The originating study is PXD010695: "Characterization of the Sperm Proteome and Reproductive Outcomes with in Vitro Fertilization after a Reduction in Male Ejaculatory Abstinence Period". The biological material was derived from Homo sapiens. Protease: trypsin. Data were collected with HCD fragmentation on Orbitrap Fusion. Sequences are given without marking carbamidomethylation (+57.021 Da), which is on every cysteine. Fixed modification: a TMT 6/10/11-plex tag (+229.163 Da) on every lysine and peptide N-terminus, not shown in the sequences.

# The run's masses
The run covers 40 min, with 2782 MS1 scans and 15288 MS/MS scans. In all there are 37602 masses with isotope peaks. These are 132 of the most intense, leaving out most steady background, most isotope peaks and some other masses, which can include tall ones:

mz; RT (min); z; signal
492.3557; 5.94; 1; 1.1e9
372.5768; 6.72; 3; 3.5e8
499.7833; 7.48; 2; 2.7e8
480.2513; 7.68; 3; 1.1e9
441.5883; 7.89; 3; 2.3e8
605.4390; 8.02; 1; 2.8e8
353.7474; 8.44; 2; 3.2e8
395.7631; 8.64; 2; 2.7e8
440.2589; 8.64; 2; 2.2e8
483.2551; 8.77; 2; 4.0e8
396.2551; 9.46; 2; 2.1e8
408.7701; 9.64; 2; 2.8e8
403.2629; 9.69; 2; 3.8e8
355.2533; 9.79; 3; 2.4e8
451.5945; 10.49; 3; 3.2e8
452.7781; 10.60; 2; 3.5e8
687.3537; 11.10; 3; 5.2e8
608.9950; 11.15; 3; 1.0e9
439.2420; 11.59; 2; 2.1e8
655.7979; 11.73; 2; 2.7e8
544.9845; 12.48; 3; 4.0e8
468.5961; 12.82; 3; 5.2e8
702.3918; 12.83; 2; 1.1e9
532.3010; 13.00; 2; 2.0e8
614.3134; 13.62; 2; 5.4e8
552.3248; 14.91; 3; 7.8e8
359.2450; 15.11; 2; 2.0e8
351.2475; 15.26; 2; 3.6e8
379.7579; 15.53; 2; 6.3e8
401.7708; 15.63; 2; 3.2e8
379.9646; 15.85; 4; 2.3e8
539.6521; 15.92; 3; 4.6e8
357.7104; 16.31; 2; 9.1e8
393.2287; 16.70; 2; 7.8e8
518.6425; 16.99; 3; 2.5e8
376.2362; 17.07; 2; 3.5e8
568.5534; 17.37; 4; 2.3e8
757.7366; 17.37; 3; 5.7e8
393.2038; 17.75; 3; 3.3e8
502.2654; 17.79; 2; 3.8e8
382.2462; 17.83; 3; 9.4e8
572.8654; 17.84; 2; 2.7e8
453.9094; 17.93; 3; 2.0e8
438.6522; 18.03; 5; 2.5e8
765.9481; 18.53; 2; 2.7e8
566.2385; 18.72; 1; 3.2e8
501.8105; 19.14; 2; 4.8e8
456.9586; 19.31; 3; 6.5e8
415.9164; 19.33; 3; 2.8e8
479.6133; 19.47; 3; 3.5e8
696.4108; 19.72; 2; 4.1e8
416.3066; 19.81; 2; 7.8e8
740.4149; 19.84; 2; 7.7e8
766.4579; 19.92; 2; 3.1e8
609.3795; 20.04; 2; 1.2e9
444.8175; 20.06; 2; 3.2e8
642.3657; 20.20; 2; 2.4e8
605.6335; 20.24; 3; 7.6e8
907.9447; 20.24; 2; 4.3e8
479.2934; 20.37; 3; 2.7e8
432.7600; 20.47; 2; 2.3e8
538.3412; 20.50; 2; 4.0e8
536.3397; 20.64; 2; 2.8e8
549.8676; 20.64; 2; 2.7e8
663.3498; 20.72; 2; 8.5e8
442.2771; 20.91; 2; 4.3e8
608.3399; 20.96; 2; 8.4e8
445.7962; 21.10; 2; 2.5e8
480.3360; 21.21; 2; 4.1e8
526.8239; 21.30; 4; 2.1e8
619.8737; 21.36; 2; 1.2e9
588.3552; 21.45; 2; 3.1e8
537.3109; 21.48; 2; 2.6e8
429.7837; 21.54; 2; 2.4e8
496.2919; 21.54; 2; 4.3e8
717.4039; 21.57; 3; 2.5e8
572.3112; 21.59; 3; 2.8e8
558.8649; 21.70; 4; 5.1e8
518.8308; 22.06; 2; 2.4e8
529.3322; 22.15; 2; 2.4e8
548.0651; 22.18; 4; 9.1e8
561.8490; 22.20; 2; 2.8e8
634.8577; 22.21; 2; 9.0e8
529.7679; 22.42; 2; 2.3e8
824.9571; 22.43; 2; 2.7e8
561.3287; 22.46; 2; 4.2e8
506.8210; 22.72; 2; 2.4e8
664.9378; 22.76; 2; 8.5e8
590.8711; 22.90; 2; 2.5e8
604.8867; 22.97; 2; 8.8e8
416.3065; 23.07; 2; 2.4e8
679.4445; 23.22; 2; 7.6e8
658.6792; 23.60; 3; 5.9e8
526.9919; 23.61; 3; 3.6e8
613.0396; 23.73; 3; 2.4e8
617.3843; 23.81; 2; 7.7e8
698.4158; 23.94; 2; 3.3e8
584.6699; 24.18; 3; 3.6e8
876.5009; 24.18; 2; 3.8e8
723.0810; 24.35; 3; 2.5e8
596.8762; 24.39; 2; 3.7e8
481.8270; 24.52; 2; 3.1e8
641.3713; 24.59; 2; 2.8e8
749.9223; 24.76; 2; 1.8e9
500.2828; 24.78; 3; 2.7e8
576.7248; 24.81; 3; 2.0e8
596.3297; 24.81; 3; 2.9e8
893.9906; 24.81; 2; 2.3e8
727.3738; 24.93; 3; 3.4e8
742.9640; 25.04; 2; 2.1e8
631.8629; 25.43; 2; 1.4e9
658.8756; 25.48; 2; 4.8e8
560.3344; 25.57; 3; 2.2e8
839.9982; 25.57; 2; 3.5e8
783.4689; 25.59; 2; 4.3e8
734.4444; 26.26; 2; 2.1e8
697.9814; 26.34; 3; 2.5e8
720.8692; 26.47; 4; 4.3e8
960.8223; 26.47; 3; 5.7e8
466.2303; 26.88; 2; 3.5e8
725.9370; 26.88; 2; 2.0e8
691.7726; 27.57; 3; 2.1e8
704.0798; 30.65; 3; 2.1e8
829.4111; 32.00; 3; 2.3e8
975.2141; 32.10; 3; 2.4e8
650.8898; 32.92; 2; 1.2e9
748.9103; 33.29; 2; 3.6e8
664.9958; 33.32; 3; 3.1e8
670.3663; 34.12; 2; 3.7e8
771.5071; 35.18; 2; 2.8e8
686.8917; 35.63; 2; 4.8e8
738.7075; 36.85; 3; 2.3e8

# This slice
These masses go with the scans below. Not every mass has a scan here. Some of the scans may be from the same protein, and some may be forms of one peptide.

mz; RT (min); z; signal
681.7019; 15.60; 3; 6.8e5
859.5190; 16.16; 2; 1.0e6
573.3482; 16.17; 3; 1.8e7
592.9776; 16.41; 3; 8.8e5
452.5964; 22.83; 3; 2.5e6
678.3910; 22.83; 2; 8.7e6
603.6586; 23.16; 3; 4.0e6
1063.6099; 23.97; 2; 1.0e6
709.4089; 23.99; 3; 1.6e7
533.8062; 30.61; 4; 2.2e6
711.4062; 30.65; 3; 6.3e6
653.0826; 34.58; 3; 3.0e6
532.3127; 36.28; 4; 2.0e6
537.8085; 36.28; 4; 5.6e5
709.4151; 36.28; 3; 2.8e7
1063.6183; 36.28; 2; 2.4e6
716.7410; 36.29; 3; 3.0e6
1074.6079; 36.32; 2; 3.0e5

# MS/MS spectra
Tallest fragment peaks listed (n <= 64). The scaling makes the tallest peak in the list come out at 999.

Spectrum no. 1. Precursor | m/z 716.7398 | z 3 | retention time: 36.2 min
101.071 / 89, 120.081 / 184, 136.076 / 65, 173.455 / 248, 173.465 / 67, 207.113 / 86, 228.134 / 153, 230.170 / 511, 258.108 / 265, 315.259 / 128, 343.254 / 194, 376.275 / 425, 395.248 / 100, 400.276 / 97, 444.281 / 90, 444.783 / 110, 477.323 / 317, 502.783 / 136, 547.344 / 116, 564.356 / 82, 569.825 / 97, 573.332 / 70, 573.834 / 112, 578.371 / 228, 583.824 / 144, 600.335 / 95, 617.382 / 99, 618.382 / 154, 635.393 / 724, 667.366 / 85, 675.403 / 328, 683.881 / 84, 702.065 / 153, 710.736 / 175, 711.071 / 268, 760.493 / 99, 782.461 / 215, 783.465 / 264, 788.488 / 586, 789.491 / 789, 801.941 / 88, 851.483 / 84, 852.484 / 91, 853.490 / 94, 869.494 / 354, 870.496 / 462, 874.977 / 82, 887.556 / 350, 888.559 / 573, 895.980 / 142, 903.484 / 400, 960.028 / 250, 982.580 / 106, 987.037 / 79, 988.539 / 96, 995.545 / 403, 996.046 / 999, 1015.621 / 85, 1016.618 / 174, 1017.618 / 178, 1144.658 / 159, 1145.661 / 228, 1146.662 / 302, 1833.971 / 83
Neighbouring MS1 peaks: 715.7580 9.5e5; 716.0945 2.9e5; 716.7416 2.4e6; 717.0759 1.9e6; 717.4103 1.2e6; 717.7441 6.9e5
Interpretation: LGFAGLVQEISFGTTK with a sodium ion in place of a proton (+21.982 Da) (unlocalised) - highly likely, 90%
Assigned peaks:
101.07,imm. Q
120.08,imm. F
228.13,internal VQ
230.17,tag ion
315.26,a1
343.25,b1
376.28,y1
400.28,b2
477.32,y2
547.34,b3
578.37,y3
617.38,y4-H2O
618.38,b4
635.39,y4
675.40,b5
710.74,precursor-H2O^3
711.07,precursor-NH3^3
760.49,a6
782.46,y5
788.49,b6
851.48,y6-H2O
852.48,y6-H2O isotope
853.49,y6-H2O 2nd isotope
869.49,y6
874.98,y14^2
887.56,b7
903.48,y15^2
982.58,y7
1015.62,b8

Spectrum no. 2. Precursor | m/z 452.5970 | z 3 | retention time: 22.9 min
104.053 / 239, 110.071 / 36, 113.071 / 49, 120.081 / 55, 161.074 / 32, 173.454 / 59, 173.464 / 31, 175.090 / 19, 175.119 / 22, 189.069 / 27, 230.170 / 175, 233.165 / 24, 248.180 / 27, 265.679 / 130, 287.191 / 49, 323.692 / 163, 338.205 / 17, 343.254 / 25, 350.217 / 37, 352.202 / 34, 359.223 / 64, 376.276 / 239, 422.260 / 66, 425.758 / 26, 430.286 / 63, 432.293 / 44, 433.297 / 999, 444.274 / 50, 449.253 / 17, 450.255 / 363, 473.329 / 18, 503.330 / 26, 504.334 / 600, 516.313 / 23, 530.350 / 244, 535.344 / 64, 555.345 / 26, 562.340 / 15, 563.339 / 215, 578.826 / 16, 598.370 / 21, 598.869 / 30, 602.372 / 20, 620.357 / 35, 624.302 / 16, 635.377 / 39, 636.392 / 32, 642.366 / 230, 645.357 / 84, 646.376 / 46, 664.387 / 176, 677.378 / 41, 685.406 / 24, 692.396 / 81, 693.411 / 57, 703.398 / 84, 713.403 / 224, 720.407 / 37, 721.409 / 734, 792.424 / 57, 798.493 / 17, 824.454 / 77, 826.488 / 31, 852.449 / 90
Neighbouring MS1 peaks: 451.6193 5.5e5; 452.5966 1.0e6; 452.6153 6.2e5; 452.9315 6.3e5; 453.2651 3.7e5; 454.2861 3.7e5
Interpretation: GYLTGMAGK - almost certain, 99%
Assigned peaks:
104.05,imm. M
161.07,internal GM-CO
189.07,internal GM
230.17,tag ion
287.19,b1
376.28,y1
422.26,a2
433.30,y2
450.26,b2
504.33,y3
535.34,a3
563.34,b3
635.38,y4
636.39,a4
646.38,b4-H2O
664.39,b4
692.40,y5
693.41,a5
703.40,b5-H2O
721.41,b5
824.45,a6
852.45,b6

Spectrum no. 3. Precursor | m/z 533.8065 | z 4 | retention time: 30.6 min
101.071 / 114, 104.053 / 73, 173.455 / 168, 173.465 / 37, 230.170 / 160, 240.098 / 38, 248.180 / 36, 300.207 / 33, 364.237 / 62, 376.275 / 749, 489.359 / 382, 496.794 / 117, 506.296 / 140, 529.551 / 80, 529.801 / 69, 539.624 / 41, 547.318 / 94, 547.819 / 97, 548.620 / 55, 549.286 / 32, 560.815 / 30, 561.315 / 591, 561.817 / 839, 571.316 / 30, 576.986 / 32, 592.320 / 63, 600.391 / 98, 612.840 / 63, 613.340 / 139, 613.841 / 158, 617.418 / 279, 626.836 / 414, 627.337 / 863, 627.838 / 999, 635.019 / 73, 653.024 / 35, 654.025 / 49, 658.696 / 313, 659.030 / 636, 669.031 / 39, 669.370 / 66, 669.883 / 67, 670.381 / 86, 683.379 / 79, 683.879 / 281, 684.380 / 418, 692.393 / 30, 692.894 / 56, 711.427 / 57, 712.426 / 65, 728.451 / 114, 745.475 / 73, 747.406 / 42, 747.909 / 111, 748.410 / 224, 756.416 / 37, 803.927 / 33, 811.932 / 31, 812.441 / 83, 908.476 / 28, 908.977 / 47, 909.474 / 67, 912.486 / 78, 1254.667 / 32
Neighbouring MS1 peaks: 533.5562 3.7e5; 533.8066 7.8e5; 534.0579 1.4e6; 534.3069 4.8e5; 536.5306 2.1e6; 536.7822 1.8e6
Interpretation: no reliable match

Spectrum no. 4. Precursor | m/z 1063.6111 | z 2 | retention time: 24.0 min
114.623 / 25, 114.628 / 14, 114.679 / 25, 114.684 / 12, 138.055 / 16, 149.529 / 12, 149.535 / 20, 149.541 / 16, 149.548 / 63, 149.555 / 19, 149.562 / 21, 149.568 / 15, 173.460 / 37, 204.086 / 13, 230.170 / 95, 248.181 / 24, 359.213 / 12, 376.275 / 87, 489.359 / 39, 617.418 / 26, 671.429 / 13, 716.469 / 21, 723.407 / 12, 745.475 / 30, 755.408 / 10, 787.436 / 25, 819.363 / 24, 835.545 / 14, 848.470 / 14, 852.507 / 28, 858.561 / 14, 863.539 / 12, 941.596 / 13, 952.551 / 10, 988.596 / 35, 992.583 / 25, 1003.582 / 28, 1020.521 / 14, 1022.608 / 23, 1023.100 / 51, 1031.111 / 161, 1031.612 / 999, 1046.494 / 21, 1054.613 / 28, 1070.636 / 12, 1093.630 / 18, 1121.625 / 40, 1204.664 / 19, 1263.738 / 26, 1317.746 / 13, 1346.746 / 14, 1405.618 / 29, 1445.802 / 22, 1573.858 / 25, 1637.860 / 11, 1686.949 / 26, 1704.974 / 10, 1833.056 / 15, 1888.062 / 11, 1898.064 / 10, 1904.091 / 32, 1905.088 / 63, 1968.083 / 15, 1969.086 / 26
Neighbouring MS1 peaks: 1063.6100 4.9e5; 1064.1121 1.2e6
Interpretation: EKFEEM[Oxidation]IQQIK - highly likely, 90%
Assigned peaks:
230.17,tag ion
359.21,b1
376.28,y1
489.36,y2
617.42,y3
716.47,b2
745.48,y4
755.41,b8^2
835.55,a3
858.56,y5
863.54,b3
941.60,y6-CH4SO
992.58,b4
1031.61,precursor-CH4SO^2
1054.61,precursor-H2O^2
1070.64,y7-CH4SO
1093.63,a5
1121.63,b5
1204.66,b6-CH4SO
1317.75,b7-CH4SO
1346.75,y9-CH4SO
1445.80,b8-CH4SO
1573.86,b9-CH4SO
1637.86,b9
1686.95,b10-CH4SO

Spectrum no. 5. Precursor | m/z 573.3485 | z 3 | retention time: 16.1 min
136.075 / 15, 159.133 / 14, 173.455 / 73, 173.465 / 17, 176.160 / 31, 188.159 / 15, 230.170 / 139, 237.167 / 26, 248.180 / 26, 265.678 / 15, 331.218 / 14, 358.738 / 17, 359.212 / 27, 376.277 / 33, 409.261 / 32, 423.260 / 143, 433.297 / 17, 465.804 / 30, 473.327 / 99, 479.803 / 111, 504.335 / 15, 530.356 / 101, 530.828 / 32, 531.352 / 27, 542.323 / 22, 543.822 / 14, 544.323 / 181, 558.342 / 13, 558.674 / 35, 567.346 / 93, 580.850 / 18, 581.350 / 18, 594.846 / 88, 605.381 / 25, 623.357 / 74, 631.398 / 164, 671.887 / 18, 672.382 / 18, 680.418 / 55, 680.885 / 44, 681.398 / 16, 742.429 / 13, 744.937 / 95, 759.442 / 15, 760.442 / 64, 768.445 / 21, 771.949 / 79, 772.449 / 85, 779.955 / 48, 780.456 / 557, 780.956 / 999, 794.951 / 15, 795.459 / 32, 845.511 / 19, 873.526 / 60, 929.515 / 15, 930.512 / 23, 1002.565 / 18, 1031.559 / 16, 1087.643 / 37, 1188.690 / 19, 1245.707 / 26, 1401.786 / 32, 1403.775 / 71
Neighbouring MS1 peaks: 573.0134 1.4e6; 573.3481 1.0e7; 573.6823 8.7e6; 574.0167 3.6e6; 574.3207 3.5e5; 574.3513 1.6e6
Interpretation: EKELETGPK - almost certain, 99%
Assigned peaks:
230.17,tag ion
237.17,y2^2
265.68,y3^2
331.22,a1
358.74,b2^2
359.21,b1
376.28,y1
423.26,b3^2
473.33,y2
479.80,b4^2
544.32,b5^2
567.35,precursor-H2O^3
594.85,b6^2
623.36,b7^2
631.40,y4
671.89,b8^2
672.38,b8^2 isotope
680.42,y8^2
742.43,y5-H2O
760.44,y5
845.51,b3
873.53,y6
1002.57,y7
1087.64,b5
1188.69,b6
1245.71,b7

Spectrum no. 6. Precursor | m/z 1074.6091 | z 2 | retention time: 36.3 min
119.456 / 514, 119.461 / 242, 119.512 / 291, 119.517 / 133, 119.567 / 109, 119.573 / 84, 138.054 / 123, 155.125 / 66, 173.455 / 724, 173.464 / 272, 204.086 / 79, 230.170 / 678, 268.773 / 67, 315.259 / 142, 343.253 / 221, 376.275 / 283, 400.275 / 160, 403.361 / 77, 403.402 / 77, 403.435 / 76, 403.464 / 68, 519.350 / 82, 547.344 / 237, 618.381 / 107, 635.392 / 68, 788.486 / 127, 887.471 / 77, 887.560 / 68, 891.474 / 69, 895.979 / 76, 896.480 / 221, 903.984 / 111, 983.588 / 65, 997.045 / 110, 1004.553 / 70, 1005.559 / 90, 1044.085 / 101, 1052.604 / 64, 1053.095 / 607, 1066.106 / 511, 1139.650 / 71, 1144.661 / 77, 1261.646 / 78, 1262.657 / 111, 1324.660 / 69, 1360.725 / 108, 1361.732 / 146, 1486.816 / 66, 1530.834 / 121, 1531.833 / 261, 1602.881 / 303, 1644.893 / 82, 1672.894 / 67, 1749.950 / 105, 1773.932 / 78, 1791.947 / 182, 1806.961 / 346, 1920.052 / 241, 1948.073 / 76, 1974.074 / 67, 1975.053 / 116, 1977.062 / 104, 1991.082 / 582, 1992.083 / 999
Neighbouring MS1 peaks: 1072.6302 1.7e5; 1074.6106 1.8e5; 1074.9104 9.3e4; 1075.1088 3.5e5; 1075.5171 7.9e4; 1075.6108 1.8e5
The same neutral mass and time as scan 1, whose b2, b3, b4, b6, b7 and y4 recur. So it is probably the same peptide, although on its own this scan gives no match.
Interpretation: no confident match

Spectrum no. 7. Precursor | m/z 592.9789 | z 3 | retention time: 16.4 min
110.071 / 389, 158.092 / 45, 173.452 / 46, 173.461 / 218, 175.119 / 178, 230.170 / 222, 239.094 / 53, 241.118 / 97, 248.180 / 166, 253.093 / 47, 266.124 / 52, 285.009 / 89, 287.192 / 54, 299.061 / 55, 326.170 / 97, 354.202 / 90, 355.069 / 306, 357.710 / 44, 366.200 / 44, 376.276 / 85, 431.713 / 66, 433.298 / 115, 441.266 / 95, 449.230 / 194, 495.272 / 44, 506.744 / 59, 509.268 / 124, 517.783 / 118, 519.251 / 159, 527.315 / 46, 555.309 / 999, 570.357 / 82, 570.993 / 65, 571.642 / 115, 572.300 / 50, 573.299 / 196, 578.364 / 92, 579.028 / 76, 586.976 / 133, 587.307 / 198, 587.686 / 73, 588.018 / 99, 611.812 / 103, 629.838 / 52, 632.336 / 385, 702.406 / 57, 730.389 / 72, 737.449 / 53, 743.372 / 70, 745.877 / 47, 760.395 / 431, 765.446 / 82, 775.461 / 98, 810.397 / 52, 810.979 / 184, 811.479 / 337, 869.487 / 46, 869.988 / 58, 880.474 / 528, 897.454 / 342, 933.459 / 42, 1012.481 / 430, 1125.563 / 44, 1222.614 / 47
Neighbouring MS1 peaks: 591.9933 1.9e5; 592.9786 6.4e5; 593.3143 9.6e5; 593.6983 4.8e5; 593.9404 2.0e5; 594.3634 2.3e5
Interpretation: GPGNPLDHQITNER - almost certain, 99%
Assigned peaks:
110.07,imm. H
158.09,y1-NH3
175.12,y1
230.17,tag ion
253.09,internal DH
266.12,internal HQ
287.19,b1
326.17,internal PLD
441.27,b3
449.23,y7^2
506.74,y8^2
509.27,b8^2
519.25,y4
527.32,a4
555.31,b4
573.30,b9^2
586.98,precursor-H2O^3
587.31,precursor-NH3^3
611.81,y10^2
629.84,b10^2
632.34,y5
737.45,a6
743.37,y6-NH3
745.88,y13^2
760.40,y6
765.45,b6
880.47,b7
897.45,y7
1012.48,y8
1125.56,y9
1222.61,y10

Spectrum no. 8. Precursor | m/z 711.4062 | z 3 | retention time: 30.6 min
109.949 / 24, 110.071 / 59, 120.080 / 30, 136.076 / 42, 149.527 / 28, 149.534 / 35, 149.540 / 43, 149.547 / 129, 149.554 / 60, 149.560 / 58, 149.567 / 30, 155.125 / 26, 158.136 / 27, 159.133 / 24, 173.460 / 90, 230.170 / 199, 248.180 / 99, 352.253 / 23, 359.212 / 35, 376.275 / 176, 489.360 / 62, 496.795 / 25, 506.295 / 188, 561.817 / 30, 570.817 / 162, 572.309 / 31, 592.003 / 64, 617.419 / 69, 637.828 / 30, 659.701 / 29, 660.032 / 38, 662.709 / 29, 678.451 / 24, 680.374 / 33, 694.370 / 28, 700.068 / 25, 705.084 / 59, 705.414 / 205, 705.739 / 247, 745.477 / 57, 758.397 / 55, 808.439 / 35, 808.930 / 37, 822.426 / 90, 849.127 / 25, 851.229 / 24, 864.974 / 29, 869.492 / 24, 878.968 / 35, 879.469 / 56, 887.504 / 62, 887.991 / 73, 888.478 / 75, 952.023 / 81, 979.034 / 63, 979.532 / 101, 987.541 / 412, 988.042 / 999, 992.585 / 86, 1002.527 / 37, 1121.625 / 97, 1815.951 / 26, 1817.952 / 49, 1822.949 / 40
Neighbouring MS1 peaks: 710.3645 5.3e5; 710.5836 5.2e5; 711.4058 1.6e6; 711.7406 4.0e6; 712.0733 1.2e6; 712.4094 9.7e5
Against scan 4, the neutral mass is about 5.99 Da heavier. Recurring here: scan 4's b1, b4, y1, y2, y3 and y4. Moved by the same mass, divided by the ion's charge: that scan's b8^2 to 758.40.
Interpretation: EKFEEMIQQIK with a sodium ion in place of a proton (+21.982 Da) (unlocalised) - highly likely, 90%
Assigned peaks:
120.08,imm. F
230.17,tag ion
359.21,b1
376.28,y1
489.36,y2
496.80,b4^2
561.82,y7-H2O^2
570.82,y7^2
572.31,b5^2
592.00,y10^3
617.42,y3
637.83,b6^2
694.37,b7^2
745.48,y4
758.40,b8^2
822.43,b9^2
878.97,b10^2
879.47,b10^2 isotope
887.50,y10^2
992.59,b4

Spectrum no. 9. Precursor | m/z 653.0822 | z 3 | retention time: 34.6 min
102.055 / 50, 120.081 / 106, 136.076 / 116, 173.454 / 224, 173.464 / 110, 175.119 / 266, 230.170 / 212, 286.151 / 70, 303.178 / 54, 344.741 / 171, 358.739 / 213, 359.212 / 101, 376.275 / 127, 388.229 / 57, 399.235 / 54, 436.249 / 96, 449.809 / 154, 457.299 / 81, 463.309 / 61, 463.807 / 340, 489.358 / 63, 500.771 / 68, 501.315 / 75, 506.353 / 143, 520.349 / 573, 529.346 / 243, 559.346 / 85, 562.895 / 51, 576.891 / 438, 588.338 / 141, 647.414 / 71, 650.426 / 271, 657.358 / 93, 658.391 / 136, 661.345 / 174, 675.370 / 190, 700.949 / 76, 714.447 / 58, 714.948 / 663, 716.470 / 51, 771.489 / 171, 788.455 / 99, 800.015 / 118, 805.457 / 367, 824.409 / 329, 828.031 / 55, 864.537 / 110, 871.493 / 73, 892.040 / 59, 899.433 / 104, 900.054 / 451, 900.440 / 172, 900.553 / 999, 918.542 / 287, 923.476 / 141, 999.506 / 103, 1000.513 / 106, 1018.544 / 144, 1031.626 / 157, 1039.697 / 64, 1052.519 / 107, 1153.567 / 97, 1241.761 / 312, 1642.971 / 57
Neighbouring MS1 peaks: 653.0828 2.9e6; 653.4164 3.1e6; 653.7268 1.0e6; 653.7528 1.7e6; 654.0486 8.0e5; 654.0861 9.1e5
Interpretation: EKPLLIFEILQR - almost certain, 99%
Assigned peaks:
102.06,imm. E
120.08,imm. F
175.12,y1
230.17,tag ion
286.15,y2-NH3
303.18,y2
358.74,b2^2
359.21,b1
399.24,y3-NH3
463.81,b4^2
520.35,b5^2
529.35,y4
576.89,b6^2
650.43,b7^2
658.39,y5
714.95,b8^2
716.47,b2
771.49,b9^2
800.02,y11^2
805.46,y6
828.03,b10^2
918.54,y7
1031.63,y8
1039.70,b5
1241.76,y10

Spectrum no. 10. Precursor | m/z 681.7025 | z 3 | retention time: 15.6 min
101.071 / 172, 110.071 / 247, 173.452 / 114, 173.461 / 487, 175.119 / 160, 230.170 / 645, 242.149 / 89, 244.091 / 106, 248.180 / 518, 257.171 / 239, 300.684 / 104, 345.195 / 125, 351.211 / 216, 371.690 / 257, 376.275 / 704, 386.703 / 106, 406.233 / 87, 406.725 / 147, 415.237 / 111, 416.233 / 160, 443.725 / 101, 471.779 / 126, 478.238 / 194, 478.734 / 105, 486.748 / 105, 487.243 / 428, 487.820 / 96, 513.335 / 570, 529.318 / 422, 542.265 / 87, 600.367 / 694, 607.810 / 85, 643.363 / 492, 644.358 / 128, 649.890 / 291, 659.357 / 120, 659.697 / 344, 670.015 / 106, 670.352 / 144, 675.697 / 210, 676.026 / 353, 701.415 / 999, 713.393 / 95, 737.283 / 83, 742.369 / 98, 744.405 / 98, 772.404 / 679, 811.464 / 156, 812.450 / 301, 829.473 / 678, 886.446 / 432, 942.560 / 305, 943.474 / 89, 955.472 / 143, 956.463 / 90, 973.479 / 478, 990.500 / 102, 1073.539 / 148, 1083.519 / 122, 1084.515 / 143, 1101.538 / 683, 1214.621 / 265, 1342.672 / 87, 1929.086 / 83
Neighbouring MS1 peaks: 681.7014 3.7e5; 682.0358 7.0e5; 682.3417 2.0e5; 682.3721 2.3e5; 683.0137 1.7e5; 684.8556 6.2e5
Interpretation: DALNENSQLQTSHK - almost certain, 99%
Assigned peaks:
101.07,imm. Q
110.07,imm. H
230.17,tag ion
242.15,internal QL
244.09,internal NE
257.17,y2^2
300.68,y3^2
345.20,b1
351.21,y4^2
376.28,y1
406.23,y5-H2O^2
406.73,y5-NH3^2
415.24,y5^2
416.23,b2
471.78,y6^2
513.34,y2
529.32,b3
600.37,y3
643.36,b4
675.70,precursor-H2O^3
676.03,precursor-NH3^3
701.42,y4
744.41,a5
772.40,b5
811.46,y5-H2O
812.45,y5-NH3
829.47,y5
886.45,b6
942.56,y6
955.47,b7-H2O
973.48,b7
1073.54,a8
1083.52,b8-H2O
1084.52,b8-NH3
1101.54,b8
1214.62,b9
1342.67,b10

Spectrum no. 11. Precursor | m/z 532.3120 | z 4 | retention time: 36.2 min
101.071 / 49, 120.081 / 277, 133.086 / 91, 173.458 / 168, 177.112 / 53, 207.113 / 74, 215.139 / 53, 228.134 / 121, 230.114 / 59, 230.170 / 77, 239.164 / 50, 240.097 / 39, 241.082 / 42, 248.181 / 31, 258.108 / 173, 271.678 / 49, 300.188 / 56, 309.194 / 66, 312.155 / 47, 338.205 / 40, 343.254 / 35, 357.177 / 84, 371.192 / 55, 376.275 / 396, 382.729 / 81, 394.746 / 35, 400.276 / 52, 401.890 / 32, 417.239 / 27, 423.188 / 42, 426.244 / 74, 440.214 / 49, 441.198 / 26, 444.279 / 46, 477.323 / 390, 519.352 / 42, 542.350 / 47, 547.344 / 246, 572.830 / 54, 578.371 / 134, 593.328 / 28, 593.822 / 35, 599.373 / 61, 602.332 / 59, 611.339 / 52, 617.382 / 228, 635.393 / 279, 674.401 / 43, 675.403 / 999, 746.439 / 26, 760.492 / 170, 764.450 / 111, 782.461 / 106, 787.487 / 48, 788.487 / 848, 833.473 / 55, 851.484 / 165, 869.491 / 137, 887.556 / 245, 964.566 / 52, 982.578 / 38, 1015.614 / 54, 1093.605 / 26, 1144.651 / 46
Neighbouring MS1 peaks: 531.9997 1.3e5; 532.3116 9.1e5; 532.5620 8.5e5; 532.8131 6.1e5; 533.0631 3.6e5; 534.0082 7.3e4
Relative to scan 1, the neutral mass is about 21.98 Da lighter. Shared peaks include that scan's b8, y1, y2, y3, y4, y5, y6 and y7.
Interpretation: LGFAGLVQEISFGTTK - almost certain, 99%
Assigned peaks:
101.07,imm. Q
120.08,imm. F
228.13,internal VQ
230.11,internal QE-CO
230.17,tag ion
239.16,y2^2
240.10,internal QE-H2O
258.11,internal QE
309.19,y4-H2O^2
343.25,b1
357.18,internal VQE
371.19,internal QEI
376.28,y1
382.73,y5-H2O^2
400.28,b2
426.24,y6-H2O^2
477.32,y2
519.35,a3
547.34,b3
578.37,y3
611.34,y9-H2O^2
617.38,y4-H2O
635.39,y4
675.40,b5
760.49,a6
764.45,y5-H2O
782.46,y5
788.49,b6
851.48,y6-H2O
869.49,y6
887.56,b7
964.57,y7-H2O
982.58,y7
1015.61,b8
1093.61,y8-H2O
1144.65,b9

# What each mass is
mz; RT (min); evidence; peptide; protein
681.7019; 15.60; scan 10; DALNENSQLQTSHK; CTAGE15 (or a close relative)
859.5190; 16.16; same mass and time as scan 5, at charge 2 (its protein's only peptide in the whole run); EKELETGPK; CTTN (rests on one peptide)
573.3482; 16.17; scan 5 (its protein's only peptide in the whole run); EKELETGPK; CTTN (rests on one peptide)
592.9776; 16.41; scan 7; GPGNPLDHQITNER; CTAGE15 (or a close relative)
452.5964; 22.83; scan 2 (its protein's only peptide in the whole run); GYLTGMAGK; ARSA (rests on one peptide)
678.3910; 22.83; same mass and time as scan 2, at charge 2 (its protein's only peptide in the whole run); GYLTGMAGK; ARSA (rests on one peptide)
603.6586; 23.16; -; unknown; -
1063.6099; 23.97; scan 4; EKFEEM[Oxidation]IQQIK; CCT5
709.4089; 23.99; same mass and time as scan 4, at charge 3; EKFEEM[Oxidation]IQQIK; CCT5
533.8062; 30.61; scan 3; unknown; -
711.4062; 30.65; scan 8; EKFEEMIQQIK + a sodium ion in place of a proton (+21.982 Da) (site open); CCT5
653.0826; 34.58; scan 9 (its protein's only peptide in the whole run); EKPLLIFEILQR; RPAP3 (rests on one peptide)
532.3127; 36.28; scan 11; LGFAGLVQEISFGTTK; CCT5
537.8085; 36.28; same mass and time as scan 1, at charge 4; LGFAGLVQEISFGTTK plus a sodium ion in place of a proton (+21.982 Da), site not determined; CCT5
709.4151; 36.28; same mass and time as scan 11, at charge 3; LGFAGLVQEISFGTTK; CCT5
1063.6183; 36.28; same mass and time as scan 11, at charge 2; LGFAGLVQEISFGTTK; CCT5
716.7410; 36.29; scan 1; LGFAGLVQEISFGTTK + a sodium ion in place of a proton (+21.982 Da) (site open); CCT5
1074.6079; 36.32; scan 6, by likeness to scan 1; LGFAGLVQEISFGTTK with a sodium ion in place of a proton (+21.982 Da); the site is not settled; CCT5

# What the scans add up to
- Scans 1, 4, 8 and 11: 2 peptides of T-complex protein 1 subunit epsilon (CCT5, P48643). These scans cover residues 283-293 and 353-368 of its 541 residues.
- Scans 7 and 10: 2 peptides of cTAGE family member 15 (CTAGE15, A4D2H0). These scans cover residues 211-224 and 563-576 of its 777 residues. Each could also come from a close relative.